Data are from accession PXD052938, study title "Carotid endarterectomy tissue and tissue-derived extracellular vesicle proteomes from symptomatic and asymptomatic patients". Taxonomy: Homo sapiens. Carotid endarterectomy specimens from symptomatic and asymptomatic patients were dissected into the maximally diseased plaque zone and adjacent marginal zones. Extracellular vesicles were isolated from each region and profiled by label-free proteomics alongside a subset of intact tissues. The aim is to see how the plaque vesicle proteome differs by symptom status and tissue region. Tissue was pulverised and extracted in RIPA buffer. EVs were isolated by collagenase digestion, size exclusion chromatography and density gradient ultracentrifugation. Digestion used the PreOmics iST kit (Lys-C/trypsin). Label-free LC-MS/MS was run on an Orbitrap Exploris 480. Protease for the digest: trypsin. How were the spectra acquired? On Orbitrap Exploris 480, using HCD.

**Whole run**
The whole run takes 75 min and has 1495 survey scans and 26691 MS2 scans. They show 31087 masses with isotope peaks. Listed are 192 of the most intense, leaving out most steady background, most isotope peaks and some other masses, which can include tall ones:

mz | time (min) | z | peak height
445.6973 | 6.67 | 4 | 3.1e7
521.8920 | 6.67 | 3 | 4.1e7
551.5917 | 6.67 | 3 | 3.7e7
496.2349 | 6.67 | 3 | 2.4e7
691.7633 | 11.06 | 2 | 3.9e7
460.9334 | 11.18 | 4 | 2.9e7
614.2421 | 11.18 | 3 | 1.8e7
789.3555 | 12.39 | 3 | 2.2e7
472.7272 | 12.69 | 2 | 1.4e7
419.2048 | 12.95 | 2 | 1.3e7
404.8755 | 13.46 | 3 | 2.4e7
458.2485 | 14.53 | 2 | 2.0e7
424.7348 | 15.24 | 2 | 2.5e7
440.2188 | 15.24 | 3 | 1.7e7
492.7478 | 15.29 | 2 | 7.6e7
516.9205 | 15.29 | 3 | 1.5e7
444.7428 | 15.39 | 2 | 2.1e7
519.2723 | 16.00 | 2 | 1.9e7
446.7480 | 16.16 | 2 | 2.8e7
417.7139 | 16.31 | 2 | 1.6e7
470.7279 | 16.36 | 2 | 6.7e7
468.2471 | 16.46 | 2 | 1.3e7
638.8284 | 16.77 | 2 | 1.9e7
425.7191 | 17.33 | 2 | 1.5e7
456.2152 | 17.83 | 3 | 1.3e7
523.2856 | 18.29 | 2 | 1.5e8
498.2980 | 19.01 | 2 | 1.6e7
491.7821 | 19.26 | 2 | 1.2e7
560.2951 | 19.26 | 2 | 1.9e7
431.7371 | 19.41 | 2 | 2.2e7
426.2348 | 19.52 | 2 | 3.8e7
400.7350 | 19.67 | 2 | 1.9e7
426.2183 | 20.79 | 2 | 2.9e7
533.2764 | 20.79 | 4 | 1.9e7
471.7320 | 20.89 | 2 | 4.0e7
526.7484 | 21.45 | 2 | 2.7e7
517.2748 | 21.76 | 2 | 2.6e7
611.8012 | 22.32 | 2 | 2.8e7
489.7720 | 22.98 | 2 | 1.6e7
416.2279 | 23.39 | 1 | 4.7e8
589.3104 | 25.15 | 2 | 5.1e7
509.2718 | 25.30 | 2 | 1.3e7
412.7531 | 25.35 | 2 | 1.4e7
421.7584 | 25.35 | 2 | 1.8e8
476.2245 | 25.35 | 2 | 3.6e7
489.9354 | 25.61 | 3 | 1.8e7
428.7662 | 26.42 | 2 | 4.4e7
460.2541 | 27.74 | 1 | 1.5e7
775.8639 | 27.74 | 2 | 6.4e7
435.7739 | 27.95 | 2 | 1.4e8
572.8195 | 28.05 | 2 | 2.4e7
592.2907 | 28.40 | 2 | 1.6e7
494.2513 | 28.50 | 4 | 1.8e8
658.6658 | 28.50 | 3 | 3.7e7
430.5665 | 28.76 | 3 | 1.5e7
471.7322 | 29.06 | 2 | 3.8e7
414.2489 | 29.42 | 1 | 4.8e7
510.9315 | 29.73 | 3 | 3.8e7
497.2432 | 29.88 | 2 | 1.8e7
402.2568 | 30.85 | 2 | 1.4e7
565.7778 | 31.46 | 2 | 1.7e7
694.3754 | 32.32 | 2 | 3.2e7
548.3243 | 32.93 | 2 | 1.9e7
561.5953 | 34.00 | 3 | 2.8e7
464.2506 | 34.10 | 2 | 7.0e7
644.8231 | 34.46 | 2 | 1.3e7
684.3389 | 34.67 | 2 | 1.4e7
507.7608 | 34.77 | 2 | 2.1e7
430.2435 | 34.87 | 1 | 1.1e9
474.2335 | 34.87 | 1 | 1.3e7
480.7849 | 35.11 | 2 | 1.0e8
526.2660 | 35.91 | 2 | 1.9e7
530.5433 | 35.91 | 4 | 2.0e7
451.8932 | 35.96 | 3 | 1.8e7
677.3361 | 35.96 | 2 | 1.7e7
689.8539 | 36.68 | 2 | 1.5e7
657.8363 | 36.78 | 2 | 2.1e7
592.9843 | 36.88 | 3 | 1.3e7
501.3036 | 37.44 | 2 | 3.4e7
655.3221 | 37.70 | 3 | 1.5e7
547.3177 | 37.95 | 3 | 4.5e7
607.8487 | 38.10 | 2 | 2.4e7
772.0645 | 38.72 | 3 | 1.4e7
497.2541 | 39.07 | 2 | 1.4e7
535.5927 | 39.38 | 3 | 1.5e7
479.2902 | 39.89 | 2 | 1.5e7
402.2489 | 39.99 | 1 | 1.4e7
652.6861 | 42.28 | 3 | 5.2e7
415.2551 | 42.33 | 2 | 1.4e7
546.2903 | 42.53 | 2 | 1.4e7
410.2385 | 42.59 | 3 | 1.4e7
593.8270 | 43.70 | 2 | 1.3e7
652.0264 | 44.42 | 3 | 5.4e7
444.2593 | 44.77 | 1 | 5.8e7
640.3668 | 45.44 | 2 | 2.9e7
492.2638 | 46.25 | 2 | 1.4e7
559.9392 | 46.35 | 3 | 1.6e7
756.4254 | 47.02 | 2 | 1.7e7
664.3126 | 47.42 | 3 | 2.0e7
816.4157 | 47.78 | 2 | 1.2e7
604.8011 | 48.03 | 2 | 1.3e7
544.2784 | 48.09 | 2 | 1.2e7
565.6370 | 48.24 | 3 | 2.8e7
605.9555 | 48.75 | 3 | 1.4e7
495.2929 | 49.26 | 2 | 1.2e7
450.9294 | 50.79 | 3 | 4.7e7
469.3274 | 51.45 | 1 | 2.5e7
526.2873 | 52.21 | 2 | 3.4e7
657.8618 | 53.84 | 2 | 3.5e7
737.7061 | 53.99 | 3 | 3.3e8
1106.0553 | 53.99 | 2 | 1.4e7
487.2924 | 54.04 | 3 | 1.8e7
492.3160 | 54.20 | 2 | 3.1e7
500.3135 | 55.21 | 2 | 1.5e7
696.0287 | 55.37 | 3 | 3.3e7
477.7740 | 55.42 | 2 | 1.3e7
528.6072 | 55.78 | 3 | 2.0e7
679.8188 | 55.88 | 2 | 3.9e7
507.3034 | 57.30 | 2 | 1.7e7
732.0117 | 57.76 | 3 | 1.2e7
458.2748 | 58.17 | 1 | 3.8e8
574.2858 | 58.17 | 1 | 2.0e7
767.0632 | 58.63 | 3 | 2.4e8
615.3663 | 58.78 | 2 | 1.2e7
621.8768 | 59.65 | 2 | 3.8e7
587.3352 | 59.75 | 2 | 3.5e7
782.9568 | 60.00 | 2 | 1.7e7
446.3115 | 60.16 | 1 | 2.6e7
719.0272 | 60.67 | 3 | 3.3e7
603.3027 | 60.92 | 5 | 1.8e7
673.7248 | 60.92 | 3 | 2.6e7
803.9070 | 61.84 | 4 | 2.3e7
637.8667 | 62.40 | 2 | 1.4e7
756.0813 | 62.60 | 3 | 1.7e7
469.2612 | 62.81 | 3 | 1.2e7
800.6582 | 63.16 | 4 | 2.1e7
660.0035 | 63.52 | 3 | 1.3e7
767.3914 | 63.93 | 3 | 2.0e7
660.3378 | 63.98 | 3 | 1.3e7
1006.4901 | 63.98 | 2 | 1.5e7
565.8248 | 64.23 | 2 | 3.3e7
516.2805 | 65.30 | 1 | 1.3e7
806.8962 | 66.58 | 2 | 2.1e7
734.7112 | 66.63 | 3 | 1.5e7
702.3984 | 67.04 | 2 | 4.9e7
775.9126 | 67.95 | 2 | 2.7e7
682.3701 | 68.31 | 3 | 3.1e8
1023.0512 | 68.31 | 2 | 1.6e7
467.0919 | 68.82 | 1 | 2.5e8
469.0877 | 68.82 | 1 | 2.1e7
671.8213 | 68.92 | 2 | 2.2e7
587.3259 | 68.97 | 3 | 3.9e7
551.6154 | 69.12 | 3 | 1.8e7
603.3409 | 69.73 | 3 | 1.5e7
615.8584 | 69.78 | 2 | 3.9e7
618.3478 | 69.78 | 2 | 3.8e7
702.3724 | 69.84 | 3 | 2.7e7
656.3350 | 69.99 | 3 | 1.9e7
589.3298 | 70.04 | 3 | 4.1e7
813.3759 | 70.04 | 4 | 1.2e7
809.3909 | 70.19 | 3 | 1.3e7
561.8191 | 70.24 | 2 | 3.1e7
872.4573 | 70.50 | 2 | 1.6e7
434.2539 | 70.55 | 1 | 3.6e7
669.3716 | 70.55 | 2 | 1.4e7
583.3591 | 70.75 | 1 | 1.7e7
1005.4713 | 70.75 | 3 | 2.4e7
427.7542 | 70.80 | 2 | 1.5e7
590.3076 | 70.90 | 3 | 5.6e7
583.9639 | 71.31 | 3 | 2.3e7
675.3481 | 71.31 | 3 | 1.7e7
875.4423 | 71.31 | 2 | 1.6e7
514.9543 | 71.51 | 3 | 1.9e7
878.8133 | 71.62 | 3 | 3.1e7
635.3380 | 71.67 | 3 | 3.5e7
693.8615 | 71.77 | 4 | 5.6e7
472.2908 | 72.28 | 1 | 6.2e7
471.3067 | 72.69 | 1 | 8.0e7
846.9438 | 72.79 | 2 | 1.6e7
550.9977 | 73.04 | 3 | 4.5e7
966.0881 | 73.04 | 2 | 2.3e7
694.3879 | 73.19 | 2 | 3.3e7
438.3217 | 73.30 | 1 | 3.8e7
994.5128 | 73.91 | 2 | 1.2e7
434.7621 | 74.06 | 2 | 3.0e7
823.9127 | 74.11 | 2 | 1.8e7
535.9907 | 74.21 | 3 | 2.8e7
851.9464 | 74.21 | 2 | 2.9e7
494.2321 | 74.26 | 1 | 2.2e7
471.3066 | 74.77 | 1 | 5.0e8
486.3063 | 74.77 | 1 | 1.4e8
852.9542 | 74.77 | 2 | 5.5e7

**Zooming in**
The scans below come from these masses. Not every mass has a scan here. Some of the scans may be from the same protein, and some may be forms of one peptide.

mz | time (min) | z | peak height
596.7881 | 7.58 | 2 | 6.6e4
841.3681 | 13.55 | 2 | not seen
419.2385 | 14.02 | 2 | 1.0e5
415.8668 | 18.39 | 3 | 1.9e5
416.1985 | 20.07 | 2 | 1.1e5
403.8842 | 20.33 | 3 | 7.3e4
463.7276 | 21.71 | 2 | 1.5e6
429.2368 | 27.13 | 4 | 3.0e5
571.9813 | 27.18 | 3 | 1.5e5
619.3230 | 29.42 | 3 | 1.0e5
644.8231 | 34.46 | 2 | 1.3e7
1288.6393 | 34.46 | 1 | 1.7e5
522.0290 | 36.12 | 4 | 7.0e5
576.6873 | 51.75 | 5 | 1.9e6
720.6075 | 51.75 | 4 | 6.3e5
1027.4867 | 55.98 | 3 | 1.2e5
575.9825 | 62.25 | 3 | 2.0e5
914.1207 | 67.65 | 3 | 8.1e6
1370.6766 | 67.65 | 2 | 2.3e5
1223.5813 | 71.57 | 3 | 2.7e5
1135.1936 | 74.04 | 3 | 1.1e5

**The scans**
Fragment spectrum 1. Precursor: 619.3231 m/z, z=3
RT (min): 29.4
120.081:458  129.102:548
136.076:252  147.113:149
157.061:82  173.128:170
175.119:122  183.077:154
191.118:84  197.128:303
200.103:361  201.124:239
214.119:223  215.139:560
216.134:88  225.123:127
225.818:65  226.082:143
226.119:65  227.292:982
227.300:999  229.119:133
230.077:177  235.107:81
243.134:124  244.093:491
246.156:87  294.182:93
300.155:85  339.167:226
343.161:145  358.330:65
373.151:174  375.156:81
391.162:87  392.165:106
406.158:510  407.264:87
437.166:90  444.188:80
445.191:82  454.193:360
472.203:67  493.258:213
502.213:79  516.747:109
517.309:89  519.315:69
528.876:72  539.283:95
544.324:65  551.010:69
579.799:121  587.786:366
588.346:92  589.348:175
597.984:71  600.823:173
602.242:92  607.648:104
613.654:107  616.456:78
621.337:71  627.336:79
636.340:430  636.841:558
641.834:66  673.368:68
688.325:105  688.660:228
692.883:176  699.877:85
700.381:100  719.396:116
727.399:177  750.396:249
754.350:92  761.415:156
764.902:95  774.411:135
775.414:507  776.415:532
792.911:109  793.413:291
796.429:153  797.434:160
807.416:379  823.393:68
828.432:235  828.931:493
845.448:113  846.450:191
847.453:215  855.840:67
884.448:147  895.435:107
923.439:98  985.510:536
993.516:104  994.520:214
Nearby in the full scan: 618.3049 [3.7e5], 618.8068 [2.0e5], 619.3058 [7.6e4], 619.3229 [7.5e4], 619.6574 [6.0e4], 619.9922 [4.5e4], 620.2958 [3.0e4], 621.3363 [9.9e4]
Top hit: ELNDIASKPSQEHIFK
Posterior probability: 99%
From: Integrin alpha-X (ITGAX, P20702)
Matched peaks: 147.113 = y1 +K, 294.182 = y2 +F, 407.264 = y3 +I, 544.324 = y4 +H, 673.368 = y5 +E, 985.510 = y8 +PSQ, 493.258 = y8++, 600.823 = y10++ +SK, 636.340 = y11++ +A, 692.883 = y12++ +I, 750.396 = y13++ +D, 807.416 = y14++ +N, 243.134 = b2 +EL, 472.203 = b4 +ND, 129.102 = y1-H2O, 627.336 = y11-H2O++, 225.123 = b2-H2O, 339.167 = b3-H2O, 454.193 = b4-H2O, 215.139 = a2, 300.155 = DIA internal, 343.161 = LND internal, 120.081 = imm F, 636.841 = y11++ iso1
Looks chimeric with: ENFAGEATLQR/2 at m/z 618.30, with 175.119 = y1, 244.093 = b2, 391.162 = b3, 517.309 = y4, 588.346 = y5, 774.411 = y7, 845.448 = y8

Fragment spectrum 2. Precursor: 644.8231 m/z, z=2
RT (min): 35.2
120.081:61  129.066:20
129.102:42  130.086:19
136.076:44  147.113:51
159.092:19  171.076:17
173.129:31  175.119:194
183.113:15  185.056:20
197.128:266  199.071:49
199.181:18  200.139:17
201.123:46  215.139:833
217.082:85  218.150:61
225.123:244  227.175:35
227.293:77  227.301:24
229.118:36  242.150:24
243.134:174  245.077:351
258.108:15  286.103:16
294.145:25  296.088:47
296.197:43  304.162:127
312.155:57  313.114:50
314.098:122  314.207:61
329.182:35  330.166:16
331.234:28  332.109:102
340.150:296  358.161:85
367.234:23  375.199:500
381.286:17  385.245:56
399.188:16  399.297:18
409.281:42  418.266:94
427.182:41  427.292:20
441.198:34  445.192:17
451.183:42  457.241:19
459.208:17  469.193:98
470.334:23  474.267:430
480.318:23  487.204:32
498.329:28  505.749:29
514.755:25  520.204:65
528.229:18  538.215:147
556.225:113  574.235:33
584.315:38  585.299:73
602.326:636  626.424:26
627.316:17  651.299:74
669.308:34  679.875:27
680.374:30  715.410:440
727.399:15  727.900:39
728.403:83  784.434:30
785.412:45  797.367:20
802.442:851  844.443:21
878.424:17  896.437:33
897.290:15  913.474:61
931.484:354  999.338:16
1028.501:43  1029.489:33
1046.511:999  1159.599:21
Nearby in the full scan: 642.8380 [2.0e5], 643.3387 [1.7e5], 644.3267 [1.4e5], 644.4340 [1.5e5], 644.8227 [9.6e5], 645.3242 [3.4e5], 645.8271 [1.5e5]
Top hit: ELDESLQVAER
Posterior probability: 99%
From: Clusterin (CLU, P10909)
Matched peaks: 175.119 = y1 +R, 304.162 = y2 +E, 375.199 = y3 +A, 474.267 = y4 +V, 602.326 = y5 +Q, 715.410 = y6 +L, 802.442 = y7 +S, 931.484 = y8 +E, 1046.511 = y9 +D, 1159.599 = y10 +L, 243.134 = b2 +EL, 358.161 = b3 +D, 487.204 = b4 +E, 574.235 = b5 +S, 457.241 = y4-NH3, 584.315 = y5-H2O, 585.299 = y5-NH3, 784.434 = y7-H2O, 785.412 = y7-NH3, 913.474 = y8-H2O, 1028.501 = y9-H2O, 1029.489 = y9-NH3, 514.755 = y9-H2O++, 225.123 = b2-H2O, 340.150 = b3-H2O, 469.193 = b4-H2O, 556.225 = b5-H2O, 669.308 = b6-H2O, 797.367 = b7-H2O, 896.437 = b8-H2O, 215.139 = a2, 330.166 = a3, 459.208 = a4, 173.129 = SL-CO internal, 183.113 = SL-H2O internal, 199.071 = ES-H2O internal, 201.123 = SL internal, 217.082 = ES internal, 229.118 = LD internal, 242.150 = LQ internal, 245.077 = DE internal, 314.098 = DES-H2O internal, 329.182 = SLQ internal, 332.109 = DES internal, 445.192 = LDES internal

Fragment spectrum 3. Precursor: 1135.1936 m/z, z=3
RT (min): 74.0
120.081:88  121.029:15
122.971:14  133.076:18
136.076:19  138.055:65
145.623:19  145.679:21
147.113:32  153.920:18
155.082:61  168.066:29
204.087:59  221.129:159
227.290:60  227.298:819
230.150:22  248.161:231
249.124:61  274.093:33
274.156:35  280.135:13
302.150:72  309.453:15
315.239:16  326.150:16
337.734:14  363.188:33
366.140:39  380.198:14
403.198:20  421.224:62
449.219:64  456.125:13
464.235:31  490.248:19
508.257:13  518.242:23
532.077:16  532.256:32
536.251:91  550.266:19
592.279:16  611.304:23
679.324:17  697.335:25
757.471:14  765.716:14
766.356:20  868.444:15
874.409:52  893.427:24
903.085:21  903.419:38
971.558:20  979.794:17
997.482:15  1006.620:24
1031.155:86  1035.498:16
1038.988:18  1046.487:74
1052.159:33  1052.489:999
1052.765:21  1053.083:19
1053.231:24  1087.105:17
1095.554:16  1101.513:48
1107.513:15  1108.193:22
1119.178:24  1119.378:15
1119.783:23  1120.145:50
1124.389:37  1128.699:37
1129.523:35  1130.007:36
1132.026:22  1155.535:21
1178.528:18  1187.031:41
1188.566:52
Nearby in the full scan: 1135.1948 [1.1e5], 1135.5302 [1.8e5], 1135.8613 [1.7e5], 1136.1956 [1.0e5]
Top hit: TFPGFFSPM(+15.99)LGEFVSETESRGSESGIFTN(+0.98)TK
Posterior probability: 70%
Alternative assignments: TFPGFFSP(+15.99)MLGEFVSETESRGSESGIFTN(+0.98)TK (confidence 20%)
Too few site-determining ions to place the modification firmly.
From: Fibrinogen alpha chain (FGA, P02671)
Matched peaks (first sequence): 147.113 = y1 +K, 248.161 = y2 +T, 363.188 = y3 +N(+0.98), 464.235 = y4 +T, 611.304 = y5 +F, 868.444 = y8 +SGI, 997.482 = y9 +E, 1038.988 = y19++, 1188.566 = y22++ +LGE, 1052.489 = y29+++, 1101.513 = y30+++ +F, 249.124 = b2 +TF, 403.198 = b4 +PG, 550.266 = b5 +F, 697.335 = b6 +F, 1132.026 = b20++, 230.150 = y2-H2O, 532.256 = b5-H2O, 679.324 = b6-H2O, 766.356 = b7-H2O, 221.129 = a2, 1129.523 = prec-NH3+++, 302.150 = FPG internal, 449.219 = FPGF internal, 536.251 = PGFFS internal, 120.081 = imm F

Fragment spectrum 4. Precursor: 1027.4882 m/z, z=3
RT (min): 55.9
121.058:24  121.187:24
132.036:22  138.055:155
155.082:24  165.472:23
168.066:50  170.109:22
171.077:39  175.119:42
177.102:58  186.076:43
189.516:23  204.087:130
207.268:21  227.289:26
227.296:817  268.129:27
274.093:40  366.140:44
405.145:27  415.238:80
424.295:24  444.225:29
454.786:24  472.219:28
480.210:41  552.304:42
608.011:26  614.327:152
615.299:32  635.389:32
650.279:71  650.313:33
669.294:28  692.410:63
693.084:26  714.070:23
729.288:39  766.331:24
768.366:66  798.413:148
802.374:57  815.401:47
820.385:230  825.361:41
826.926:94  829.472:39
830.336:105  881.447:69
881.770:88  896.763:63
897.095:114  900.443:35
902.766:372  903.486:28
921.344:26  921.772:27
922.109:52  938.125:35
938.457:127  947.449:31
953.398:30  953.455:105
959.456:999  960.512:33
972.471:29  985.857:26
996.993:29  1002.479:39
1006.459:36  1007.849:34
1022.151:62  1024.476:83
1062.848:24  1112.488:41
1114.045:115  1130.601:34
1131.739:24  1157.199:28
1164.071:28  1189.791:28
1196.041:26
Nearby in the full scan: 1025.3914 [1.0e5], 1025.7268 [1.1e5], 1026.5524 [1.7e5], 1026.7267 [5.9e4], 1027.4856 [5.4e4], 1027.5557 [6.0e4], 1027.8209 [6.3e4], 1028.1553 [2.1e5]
Top hit: GFP(+15.99)GPP(+15.99)GPDGLP(+15.99)GSM(+15.99)GPP(+15.99)GTPSVDHGFLVTR
Posterior probability: 35%
From: Collagen alpha-1(IV) chain (COL4A1, P02462), if the peptide is right
Matched peaks: 175.119 = y1 +R, 635.389 = y5, 692.410 = y6 +G, 829.472 = y7 +H, 415.238 = y7++, 1130.601 = y10 +SVD, 614.327 = y11++ +P, 798.413 = y15++, 826.926 = y16++ +G, 900.443 = y17++ +M(+15.99), 972.471 = y19++ +GS, 1114.045 = y22++ +GLP(+15.99), 921.772 = y28+++, 959.456 = y29+++ +P(+15.99), 472.219 = b5, 1024.476 = b11, 1006.459 = b11-H2O, 177.102 = a2, 444.225 = a5, 922.109 = y28+++ iso1

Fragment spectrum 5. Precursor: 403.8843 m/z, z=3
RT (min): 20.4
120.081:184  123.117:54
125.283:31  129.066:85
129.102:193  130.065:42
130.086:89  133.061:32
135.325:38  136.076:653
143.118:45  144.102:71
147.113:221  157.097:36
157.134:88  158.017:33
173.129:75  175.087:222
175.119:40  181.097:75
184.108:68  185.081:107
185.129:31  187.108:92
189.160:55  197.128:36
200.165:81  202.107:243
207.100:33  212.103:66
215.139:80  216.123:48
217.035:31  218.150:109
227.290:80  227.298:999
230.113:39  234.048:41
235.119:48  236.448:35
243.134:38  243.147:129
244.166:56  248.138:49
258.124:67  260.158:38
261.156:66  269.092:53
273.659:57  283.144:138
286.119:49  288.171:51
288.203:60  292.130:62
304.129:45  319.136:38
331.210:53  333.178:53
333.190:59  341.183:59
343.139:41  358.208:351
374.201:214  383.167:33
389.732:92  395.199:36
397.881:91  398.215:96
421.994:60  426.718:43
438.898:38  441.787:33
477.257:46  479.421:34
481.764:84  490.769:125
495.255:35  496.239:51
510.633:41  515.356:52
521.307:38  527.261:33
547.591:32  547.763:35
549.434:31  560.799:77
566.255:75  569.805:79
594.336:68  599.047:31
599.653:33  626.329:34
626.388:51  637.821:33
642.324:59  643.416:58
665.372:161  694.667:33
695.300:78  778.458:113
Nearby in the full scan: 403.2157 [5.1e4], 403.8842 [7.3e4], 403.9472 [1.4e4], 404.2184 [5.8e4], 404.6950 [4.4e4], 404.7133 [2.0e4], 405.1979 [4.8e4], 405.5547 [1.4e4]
Top hit: AGTW(+15.99)LAVHPNK
Posterior probability: 90%
From: Sushi domain-containing protein 2 (SUSD2, Q9UGT4)
Matched peaks: 147.113 = y1 +K, 261.156 = y2 +N, 358.208 = y3 +P, 248.138 = y4++ +H, 594.336 = y5 +V, 665.372 = y6 +A, 333.190 = y6++, 778.458 = y7 +L, 389.732 = y7++, 490.769 = y8++ +W(+15.99), 569.805 = y10++ +GT, 129.066 = b2 +AG, 230.113 = b3 +T, 426.718 = b8++, 129.102 = y1-H2O, 130.086 = y1-NH3, 243.147 = y2-H2O, 341.183 = y3-NH3, 477.257 = y4-H2O, 560.799 = y10-H2O++, 212.103 = b3-H2O, 527.261 = b5-H2O, 397.881 = prec-H2O+++, 398.215 = prec-H2O+++ iso1

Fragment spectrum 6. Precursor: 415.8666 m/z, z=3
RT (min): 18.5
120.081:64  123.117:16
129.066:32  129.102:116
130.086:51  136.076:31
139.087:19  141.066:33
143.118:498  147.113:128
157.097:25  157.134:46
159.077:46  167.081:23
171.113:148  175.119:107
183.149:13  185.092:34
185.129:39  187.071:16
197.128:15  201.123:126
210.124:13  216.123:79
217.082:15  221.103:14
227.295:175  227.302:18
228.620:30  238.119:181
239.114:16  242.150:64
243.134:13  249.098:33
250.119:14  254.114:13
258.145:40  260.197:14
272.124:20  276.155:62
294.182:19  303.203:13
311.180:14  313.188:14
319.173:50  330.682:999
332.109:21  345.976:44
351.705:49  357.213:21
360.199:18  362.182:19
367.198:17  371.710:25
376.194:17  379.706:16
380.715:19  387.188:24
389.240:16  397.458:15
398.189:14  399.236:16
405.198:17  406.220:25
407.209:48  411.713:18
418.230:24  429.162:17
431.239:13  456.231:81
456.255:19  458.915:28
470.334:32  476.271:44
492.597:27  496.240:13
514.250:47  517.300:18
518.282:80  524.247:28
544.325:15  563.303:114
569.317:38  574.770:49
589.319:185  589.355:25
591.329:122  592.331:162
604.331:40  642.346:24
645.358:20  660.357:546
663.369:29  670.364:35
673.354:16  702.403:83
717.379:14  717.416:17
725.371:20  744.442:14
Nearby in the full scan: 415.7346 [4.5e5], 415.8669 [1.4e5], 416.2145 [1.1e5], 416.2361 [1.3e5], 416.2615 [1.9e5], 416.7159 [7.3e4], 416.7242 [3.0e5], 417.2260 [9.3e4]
Top hit: PTDDFTLHSGR
Posterior probability: 85%
From: Sushi domain-containing protein 2 (SUSD2, Q9UGT4)
Matched peaks: 175.119 = y1 +R, 319.173 = y3 +SG, 456.231 = y4 +H, 228.620 = y4++, 569.317 = y5 +L, 670.364 = y6 +T, 524.247 = y9++ +DDF, 574.770 = y10++ +T, 429.162 = b4, 276.155 = y5-H2O++, 171.113 = a2, 120.081 = imm F

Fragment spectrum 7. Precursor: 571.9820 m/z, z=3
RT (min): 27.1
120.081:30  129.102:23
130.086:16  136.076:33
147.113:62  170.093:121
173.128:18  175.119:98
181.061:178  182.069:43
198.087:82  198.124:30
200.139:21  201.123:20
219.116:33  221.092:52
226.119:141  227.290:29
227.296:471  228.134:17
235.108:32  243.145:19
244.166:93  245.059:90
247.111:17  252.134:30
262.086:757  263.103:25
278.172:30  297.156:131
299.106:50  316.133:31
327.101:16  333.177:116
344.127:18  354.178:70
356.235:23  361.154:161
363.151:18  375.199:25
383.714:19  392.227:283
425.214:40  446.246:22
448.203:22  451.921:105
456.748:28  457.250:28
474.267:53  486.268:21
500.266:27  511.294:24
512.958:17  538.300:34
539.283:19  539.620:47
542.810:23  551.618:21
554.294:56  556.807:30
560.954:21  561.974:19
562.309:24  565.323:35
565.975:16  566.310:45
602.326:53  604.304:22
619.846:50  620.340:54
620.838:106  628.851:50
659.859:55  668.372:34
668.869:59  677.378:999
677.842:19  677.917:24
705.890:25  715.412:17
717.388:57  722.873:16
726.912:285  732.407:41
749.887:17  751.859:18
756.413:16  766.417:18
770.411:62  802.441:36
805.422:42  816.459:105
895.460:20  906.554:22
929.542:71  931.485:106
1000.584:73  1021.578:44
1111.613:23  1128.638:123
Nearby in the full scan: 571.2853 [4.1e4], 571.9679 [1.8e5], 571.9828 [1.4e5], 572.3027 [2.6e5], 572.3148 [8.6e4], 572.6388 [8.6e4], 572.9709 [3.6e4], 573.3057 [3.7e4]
Against scan 2, this peptide measures about 425.29 Da heavier. Recurring here: scan 2's y1, y3, y4, y5, y6, y7 and y8.
Top hit: LRRELDESLQVAER
Posterior probability: 99%
From: Clusterin (CLU, P10909)
Matched peaks: 175.119 = y1 +R, 375.199 = y3 +AE, 474.267 = y4 +V, 602.326 = y5 +Q, 715.412 = y6 +L, 802.441 = y7 +S, 931.485 = y8 +E, 722.873 = y12++, 278.172 = b4++, 392.227 = b6++ +LD, 456.748 = b7++ +E, 500.266 = b8++ +S, 556.807 = b9++ +L, 620.838 = b10++ +Q, 705.890 = b12++ +VA, 770.411 = b13++ +E, 766.417 = b6-NH3, 383.714 = b6-NH3++, 895.460 = b7-NH3, 565.975 = prec-H2O+++, 566.310 = prec-NH3+++, 457.250 = b7++ iso1

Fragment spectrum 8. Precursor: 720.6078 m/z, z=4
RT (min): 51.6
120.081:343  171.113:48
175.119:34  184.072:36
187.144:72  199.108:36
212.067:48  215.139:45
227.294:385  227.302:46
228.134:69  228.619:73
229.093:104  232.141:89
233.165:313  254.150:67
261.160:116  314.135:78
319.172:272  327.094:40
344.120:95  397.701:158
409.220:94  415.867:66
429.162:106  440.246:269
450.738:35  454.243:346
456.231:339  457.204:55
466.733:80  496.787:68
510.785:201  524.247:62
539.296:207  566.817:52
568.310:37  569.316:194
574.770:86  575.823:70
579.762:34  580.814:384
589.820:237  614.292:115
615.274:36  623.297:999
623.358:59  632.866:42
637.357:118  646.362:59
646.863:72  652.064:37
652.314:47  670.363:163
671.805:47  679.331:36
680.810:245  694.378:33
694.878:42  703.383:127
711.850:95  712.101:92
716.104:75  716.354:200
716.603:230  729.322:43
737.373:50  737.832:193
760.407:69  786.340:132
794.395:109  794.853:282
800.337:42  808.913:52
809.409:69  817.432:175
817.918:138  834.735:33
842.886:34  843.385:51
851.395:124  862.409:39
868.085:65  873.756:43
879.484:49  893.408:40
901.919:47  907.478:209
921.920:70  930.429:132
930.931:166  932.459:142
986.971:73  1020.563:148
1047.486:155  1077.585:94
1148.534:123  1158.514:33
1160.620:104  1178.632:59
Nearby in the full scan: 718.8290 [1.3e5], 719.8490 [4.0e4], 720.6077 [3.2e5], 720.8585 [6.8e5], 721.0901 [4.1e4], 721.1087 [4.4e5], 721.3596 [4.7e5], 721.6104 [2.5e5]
Relative to scan 6, the neutral mass is about 1633.82 Da heavier. The peaks in common include that scan's y1, y3, y4, y4++, y5, y6, y9++ and y10++.
Top hit: FLTHTHGLLGTLNNDPTDDFTLHSGR
Posterior probability: 99%
From: Sushi domain-containing protein 2 (SUSD2, Q9UGT4)
Matched peaks: 175.119 = y1 +R, 232.141 = y2 +G, 319.172 = y3 +S, 456.231 = y4 +H, 228.619 = y4++, 569.316 = y5 +L, 670.363 = y6 +T, 817.432 = y7 +F, 409.220 = y7++, 932.459 = y8 +D, 466.733 = y8++, 1047.486 = y9 +D, 524.247 = y9++, 1148.534 = y10 +T, 574.770 = y10++, 623.297 = y11++ +P, 415.867 = y11+++, 680.810 = y12++ +D, 737.832 = y13++ +N, 794.853 = y14++ +N, 851.395 = y15++ +L, 901.919 = y16++ +T, 930.429 = y17++ +G, 986.971 = y18++ +L, 873.756 = y24+++, 261.160 = b2 +FL, 737.373 = b6, 794.395 = b7 +G, 397.701 = b7++, 907.478 = b8 +L, 454.243 = b8++, 1020.563 = b9 +L, 510.785 = b9++, 1077.585 = b10 +G, 539.296 = b10++, 1178.632 = b11 +T, 589.820 = b11++, 646.362 = b12++ +L, 703.383 = b13++ +N, 760.407 = b14++ +N, 817.918 = b15++ +D, 614.292 = y11-H2O++, 671.805 = y12-H2O++, 729.322 = y13-NH3++, 786.340 = y14-NH3++, 842.886 = y15-NH3++, 893.408 = y16-NH3++, 921.920 = y17-NH3++, 1160.620 = b11-H2O, 580.814 = b11-H2O++, 637.357 = b12-H2O++, 694.378 = b13-H2O++, 808.913 = b15-H2O++, 809.409 = b15-NH3++, 233.165 = a2, 879.484 = a8, 716.104 = prec-H2O++++, 716.354 = prec-NH3++++, 171.113 = GL internal, 187.144 = LT-CO internal, 199.108 = PT internal, 215.139 = LT internal, 228.134 = LN internal, 229.093 = NN internal, 314.135 = DPT internal, 344.120 = NND internal, 429.162 = DPTD internal, 457.204 = LNND internal, 120.081 = imm F, 646.863 = b12++ iso1, 694.878 = b13-H2O++ iso1, 716.603 = prec-NH3++++ iso1, 843.385 = y15-NH3++ iso1, 930.931 = y17++ iso1

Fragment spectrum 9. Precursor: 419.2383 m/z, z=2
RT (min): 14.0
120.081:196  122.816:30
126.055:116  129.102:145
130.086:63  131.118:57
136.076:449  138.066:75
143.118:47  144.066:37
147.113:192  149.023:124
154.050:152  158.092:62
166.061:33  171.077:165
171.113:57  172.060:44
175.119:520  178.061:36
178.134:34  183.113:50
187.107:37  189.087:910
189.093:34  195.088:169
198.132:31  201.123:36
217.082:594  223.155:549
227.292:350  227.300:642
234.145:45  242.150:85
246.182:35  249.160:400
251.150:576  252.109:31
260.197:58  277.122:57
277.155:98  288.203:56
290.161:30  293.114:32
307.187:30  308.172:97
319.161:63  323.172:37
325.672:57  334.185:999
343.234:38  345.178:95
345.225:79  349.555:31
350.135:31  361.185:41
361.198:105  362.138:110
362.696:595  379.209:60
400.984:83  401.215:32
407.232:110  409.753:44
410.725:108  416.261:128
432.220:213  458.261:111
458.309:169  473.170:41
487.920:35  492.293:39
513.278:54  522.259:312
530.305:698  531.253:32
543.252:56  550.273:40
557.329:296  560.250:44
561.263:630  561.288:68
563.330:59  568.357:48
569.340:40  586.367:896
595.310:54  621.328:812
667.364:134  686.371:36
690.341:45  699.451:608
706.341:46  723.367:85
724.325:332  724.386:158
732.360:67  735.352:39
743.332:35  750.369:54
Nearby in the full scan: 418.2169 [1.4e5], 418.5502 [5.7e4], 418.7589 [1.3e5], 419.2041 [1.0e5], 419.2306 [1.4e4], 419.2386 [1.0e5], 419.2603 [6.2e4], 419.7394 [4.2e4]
Top hit: HVANQLR
Posterior probability: 90%
From: Guanylate cyclase soluble subunit beta-2 (GUCY1B2, O75343)
Matched peaks: 175.119 = y1 +R, 288.203 = y2 +L, 416.261 = y3 +Q, 530.305 = y4 +N, 308.172 = b3 +HVA, 550.273 = b5 +NQ, 158.092 = y1-NH3, 513.278 = y4-NH3, 290.161 = b3-H2O, 410.725 = prec-NH3++
Looks chimeric with: SEVDM(+15.99)LK/2 at m/z 419.20, with 147.113 = y1, 217.082 = b2, 260.197 = y2, 407.232 = y3, 522.259 = y4, 621.328 = y5, 750.369 = y6

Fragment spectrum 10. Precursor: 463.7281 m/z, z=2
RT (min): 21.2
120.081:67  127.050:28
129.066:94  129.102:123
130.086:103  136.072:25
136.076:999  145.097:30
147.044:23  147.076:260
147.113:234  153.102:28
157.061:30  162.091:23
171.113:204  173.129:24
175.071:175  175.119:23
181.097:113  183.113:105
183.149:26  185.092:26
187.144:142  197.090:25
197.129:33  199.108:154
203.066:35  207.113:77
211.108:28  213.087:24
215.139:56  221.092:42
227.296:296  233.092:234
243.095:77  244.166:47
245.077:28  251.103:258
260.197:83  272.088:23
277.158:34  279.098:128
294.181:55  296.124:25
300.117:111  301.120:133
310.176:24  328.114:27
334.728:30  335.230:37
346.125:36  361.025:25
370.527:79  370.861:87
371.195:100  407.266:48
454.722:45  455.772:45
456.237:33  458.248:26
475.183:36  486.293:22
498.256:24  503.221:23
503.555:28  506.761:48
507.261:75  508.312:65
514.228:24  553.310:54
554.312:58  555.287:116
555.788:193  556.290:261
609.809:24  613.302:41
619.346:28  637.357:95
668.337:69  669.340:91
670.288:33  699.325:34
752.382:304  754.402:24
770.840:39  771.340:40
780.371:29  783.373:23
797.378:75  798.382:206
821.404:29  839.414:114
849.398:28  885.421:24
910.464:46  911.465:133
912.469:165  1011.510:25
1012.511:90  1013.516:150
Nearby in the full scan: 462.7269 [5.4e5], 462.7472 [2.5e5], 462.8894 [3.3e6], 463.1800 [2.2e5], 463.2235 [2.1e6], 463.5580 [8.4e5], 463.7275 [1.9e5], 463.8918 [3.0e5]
Top hit: SSDETFLK
Posterior probability: 99%
From: Transmembrane glycoprotein NMB (GPNMB, Q14956)
Matched peaks: 147.113 = y1 +K, 260.197 = y2 +L, 407.266 = y3 +F, 508.312 = y4 +T, 637.357 = y5 +E, 752.382 = y6 +D, 839.414 = y7 +S, 175.071 = b2 +SS, 129.102 = y1-H2O, 130.086 = y1-NH3, 619.346 = y5-H2O, 310.176 = y5-H2O++, 821.404 = y7-H2O, 157.061 = b2-H2O, 272.088 = b3-H2O, 147.076 = a2, 454.722 = prec-H2O++, 328.114 = DET-H2O internal, 346.125 = DET internal, 120.081 = imm F

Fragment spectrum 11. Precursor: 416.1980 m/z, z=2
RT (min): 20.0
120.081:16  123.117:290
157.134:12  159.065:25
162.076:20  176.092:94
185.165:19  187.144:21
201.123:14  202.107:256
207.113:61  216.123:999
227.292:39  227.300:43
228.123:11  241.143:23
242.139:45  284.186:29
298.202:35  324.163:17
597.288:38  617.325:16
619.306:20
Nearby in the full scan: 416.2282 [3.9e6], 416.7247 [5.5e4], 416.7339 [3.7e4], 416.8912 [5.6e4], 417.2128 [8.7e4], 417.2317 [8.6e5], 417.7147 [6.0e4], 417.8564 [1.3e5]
Top hit: SFSTFDK
Posterior probability: 60%
From: Tenascin (TNC, P24821), if the peptide is right
Matched peaks: 597.288 = y5, 207.113 = a2, 120.081 = imm F

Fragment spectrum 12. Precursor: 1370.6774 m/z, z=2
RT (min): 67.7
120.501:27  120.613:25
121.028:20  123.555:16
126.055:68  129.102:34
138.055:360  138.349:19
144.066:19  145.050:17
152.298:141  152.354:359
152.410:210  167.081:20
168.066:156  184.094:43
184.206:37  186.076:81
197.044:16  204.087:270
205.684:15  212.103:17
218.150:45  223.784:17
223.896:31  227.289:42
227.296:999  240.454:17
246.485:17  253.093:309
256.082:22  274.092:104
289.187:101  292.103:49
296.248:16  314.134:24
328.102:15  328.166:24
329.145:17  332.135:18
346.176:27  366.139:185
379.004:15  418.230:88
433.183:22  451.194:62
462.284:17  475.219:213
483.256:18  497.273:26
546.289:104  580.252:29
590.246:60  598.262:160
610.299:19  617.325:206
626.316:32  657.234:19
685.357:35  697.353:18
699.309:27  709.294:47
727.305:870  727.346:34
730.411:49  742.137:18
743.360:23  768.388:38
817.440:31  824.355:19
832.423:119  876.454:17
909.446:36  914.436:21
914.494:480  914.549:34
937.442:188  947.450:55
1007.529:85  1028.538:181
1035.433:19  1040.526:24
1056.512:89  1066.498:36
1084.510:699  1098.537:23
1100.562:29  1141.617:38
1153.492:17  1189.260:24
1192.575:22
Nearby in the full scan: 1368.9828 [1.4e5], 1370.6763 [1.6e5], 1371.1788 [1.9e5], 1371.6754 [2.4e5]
Top hit: HDPTFEPLFPSETTLNPSLAQEAAK
Posterior probability: 99%
From: Sushi domain-containing protein 2 (SUSD2, Q9UGT4)
Matched peaks: 218.150 = y2 +AK, 289.187 = y3 +A, 418.230 = y4 +E, 546.289 = y5 +Q, 617.325 = y6 +A, 730.411 = y7 +L, 817.440 = y8 +S, 914.494 = y9 +P, 1028.538 = y10 +N, 1141.617 = y11 +L, 1007.529 = y19++, 253.093 = b2 +HD, 451.194 = b4 +PT, 598.262 = b5 +F, 727.305 = b6 +E, 824.355 = b7 +P, 937.442 = b8 +L, 1084.510 = b9 +F, 129.102 = y1-H2O, 332.135 = b3-H2O, 433.183 = b4-H2O, 580.252 = b5-H2O, 709.294 = b6-H2O, 1066.498 = b9-H2O, 699.309 = a6, 909.446 = a8, 1056.512 = a9, 212.103 = NP internal, 314.134 = DPT internal, 328.166 = PTF-H2O internal, 329.145 = AQE internal, 346.176 = PTF internal, 475.219 = PTFE internal, 497.273 = PSLAQ internal, 626.316 = PSLAQE internal, 685.357 = PTFEPL internal

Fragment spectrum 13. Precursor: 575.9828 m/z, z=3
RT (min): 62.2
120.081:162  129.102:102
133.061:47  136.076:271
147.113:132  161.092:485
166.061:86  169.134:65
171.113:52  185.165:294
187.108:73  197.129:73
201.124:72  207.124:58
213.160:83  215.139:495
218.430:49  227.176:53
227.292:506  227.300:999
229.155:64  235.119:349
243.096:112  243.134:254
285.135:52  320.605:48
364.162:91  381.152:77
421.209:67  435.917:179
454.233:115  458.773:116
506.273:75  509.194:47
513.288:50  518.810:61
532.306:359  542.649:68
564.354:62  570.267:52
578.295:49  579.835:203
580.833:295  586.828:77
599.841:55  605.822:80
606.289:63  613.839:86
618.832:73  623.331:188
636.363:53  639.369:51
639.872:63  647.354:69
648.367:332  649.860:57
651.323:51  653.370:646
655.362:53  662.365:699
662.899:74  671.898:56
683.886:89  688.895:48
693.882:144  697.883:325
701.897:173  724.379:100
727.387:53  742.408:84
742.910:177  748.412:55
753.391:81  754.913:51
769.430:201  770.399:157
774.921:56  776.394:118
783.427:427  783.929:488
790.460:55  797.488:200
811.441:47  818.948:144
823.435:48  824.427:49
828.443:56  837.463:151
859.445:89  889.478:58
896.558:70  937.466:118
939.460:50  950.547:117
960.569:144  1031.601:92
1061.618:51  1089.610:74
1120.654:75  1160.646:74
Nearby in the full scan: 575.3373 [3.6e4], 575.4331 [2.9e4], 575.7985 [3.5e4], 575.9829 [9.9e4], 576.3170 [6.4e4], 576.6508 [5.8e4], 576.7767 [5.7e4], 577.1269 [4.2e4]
Top hit: LEPHEGLLLRFPYAA
Posterior probability: 99%
From: Amino acid transporter heavy chain SLC3A2 (SLC3A2, P08195)
Matched peaks: 161.092 = y2 +AA, 421.209 = y4 +PY, 724.379 = y6 +RF, 837.463 = y7 +L, 950.547 = y8 +L, 1120.654 = y10 +GL, 693.882 = y12++ +HE, 742.408 = y13++ +P, 243.134 = b2 +LE, 606.289 = b5 +PHE, 776.394 = b7 +GL, 889.478 = b8 +L, 579.835 = b10++ +LR, 653.370 = b11++ +F, 701.897 = b12++ +P, 783.427 = b13++ +Y, 818.948 = b14++ +A, 774.921 = b13-NH3++, 215.139 = a2, 578.295 = a5, 364.162 = EPH internal, 647.354 = PHEGLL internal, 120.081 = imm F, 136.076 = imm Y, 783.929 = b13++ iso1

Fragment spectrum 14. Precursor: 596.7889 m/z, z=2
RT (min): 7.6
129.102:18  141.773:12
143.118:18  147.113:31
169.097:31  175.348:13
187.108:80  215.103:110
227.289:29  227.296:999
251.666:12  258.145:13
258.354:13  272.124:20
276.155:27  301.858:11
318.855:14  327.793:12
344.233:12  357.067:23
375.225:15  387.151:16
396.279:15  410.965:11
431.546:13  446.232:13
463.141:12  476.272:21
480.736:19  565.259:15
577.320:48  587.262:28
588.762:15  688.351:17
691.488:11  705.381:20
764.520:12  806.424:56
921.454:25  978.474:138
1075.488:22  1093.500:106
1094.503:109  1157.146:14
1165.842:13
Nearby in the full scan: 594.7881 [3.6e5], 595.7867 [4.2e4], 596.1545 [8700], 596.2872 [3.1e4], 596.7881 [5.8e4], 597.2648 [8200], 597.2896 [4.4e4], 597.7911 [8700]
Top hit: VDGDTQTTVEK
Posterior probability: 99%
From: Podoplanin (PDPN, Q86YL7)
Matched peaks: 147.113 = y1 +K, 276.155 = y2 +E, 375.225 = y3 +V, 476.272 = y4 +T, 577.320 = y5 +T, 705.381 = y6 +Q, 806.424 = y7 +T, 921.454 = y8 +D, 978.474 = y9 +G, 1093.500 = y10 +D, 215.103 = b2 +VD, 272.124 = b3 +G, 387.151 = b4 +D, 129.102 = y1-H2O, 258.145 = y2-H2O, 688.351 = y6-NH3, 480.736 = y9-H2O++, 1075.488 = y10-H2O, 187.108 = a2, 1094.503 = y10 iso1

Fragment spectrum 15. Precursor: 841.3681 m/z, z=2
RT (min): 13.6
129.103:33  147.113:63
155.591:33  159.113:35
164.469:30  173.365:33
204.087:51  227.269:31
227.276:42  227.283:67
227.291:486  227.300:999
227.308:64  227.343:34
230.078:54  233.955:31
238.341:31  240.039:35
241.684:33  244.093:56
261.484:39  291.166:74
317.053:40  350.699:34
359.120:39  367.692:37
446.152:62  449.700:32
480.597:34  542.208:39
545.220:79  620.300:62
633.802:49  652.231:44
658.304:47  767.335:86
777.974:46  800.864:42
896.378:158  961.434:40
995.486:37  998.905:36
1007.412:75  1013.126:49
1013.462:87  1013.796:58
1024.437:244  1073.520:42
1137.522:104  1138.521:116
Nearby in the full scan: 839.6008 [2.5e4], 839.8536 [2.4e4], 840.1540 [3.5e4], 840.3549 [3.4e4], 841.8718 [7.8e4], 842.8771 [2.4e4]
Top hit: VSDNELQEM(+15.99)SNQGSK
Posterior probability: 99%
From: Clusterin (CLU, P10909)
Matched peaks: 147.113 = y1 +K, 291.166 = y3 +GS, 620.300 = y6 +SNQ, 767.335 = y7 +M(+15.99), 896.378 = y8 +E, 1024.437 = y9 +Q, 1137.522 = y10 +L, 545.220 = b5, 658.304 = b6 +L, 129.103 = y1-H2O, 1007.412 = y9-NH3, 1073.520 = y10-CH4SO, 159.113 = a2, 359.120 = DNE internal, 446.152 = SDNE internal, 1138.521 = y10 iso1

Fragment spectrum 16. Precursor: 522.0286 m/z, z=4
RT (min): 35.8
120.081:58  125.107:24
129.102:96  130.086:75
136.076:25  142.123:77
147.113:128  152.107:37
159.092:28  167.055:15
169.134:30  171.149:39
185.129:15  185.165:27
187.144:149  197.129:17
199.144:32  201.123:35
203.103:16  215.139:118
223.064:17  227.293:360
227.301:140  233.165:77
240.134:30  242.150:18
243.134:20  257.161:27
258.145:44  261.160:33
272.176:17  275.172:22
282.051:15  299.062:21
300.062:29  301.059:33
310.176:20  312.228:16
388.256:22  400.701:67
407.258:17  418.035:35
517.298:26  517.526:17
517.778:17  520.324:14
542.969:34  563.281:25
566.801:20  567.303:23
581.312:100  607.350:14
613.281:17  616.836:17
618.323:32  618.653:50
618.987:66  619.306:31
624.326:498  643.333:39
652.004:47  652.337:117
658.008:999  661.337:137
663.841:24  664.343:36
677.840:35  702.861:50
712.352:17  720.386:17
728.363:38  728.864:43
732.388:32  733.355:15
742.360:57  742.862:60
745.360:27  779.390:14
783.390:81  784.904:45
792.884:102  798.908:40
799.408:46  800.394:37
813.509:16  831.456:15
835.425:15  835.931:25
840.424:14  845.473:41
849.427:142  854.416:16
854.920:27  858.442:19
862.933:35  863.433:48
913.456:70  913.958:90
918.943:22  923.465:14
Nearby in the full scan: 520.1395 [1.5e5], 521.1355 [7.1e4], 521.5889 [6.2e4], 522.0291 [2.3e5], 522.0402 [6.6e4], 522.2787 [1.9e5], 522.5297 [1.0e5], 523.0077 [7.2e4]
Top hit: LTEDREQIRQGLEELQK
Posterior probability: 99%
From: Anthrax toxin receptor 1 (ANTXR1, Q9H6X2)
Matched peaks: 147.113 = y1 +K, 275.172 = y2 +Q, 388.256 = y3 +L, 517.298 = y4 +E, 607.350 = y10++, 542.969 = y13+++ +REQ, 581.312 = y14+++ +D, 624.326 = y15+++ +E, 658.008 = y16+++ +T, 215.139 = b2 +LT, 663.841 = b11++, 720.386 = b12++ +L, 784.904 = b13++ +E, 849.427 = b14++ +E, 129.102 = y1-H2O, 130.086 = y1-NH3, 257.161 = y2-H2O, 258.145 = y2-NH3, 197.129 = b2-H2O, 840.424 = b14-H2O++, 187.144 = a2, 517.526 = prec-H2O++++, 517.778 = prec-NH3++++, 242.150 = QI internal, 243.134 = LE internal, 664.343 = b11++ iso1

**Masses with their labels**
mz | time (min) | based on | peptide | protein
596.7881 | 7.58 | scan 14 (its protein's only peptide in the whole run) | VDGDTQTTVEK | PDPN (rests on one peptide)
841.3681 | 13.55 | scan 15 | VSDNELQEM(+15.99)SNQGSK | CLU
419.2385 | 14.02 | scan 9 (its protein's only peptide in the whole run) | HVANQLR | GUCY1B2 (rests on one peptide)
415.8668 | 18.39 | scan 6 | PTDDFTLHSGR | SUSD2
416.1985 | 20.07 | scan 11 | SFSTFDK (uncertain) | TNC, if the peptide is right
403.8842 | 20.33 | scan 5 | AGTW(+15.99)LAVHPNK | SUSD2
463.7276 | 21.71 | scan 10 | SSDETFLK | GPNMB
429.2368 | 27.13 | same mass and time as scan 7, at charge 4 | LRRELDESLQVAER | CLU
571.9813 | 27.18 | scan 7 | LRRELDESLQVAER | CLU
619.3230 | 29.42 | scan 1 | ELNDIASKPSQEHIFK | ITGAX
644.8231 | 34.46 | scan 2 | ELDESLQVAER | CLU
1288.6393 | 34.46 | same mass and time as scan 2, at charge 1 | ELDESLQVAER | CLU
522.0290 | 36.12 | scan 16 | LTEDREQIRQGLEELQK | ANTXR1
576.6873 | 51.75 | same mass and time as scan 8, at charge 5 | FLTHTHGLLGTLNNDPTDDFTLHSGR | SUSD2
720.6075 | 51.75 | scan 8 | FLTHTHGLLGTLNNDPTDDFTLHSGR | SUSD2
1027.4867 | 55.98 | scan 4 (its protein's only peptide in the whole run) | GFP(+15.99)GPP(+15.99)GPDGLP(+15.99)GSM(+15.99)GPP(+15.99)GTPSVDHGFLVTR (only a guess) | COL4A1, if the peptide is right (rests on one peptide)
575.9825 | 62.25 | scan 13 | LEPHEGLLLRFPYAA | SLC3A2
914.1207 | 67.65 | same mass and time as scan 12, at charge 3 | HDPTFEPLFPSETTLNPSLAQEAAK | SUSD2
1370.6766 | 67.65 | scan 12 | HDPTFEPLFPSETTLNPSLAQEAAK | SUSD2
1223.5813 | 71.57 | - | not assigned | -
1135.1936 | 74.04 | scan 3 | TFPGFFSPM(+15.99)LGEFVSETESRGSESGIFTN(+0.98)TK (site uncertain) | FGA

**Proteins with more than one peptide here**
- Scans 2, 7 and 15: 3 peptides of Clusterin (CLU, P10909). These scans cover residues 26-40 and 323-336 of its 449 residues.
- Scans 5, 6, 8 and 12: 4 peptides of Sushi domain-containing protein 2 (SUSD2, Q9UGT4). These scans cover residues 141-151, 588-613 and 657-681 of its 822 residues.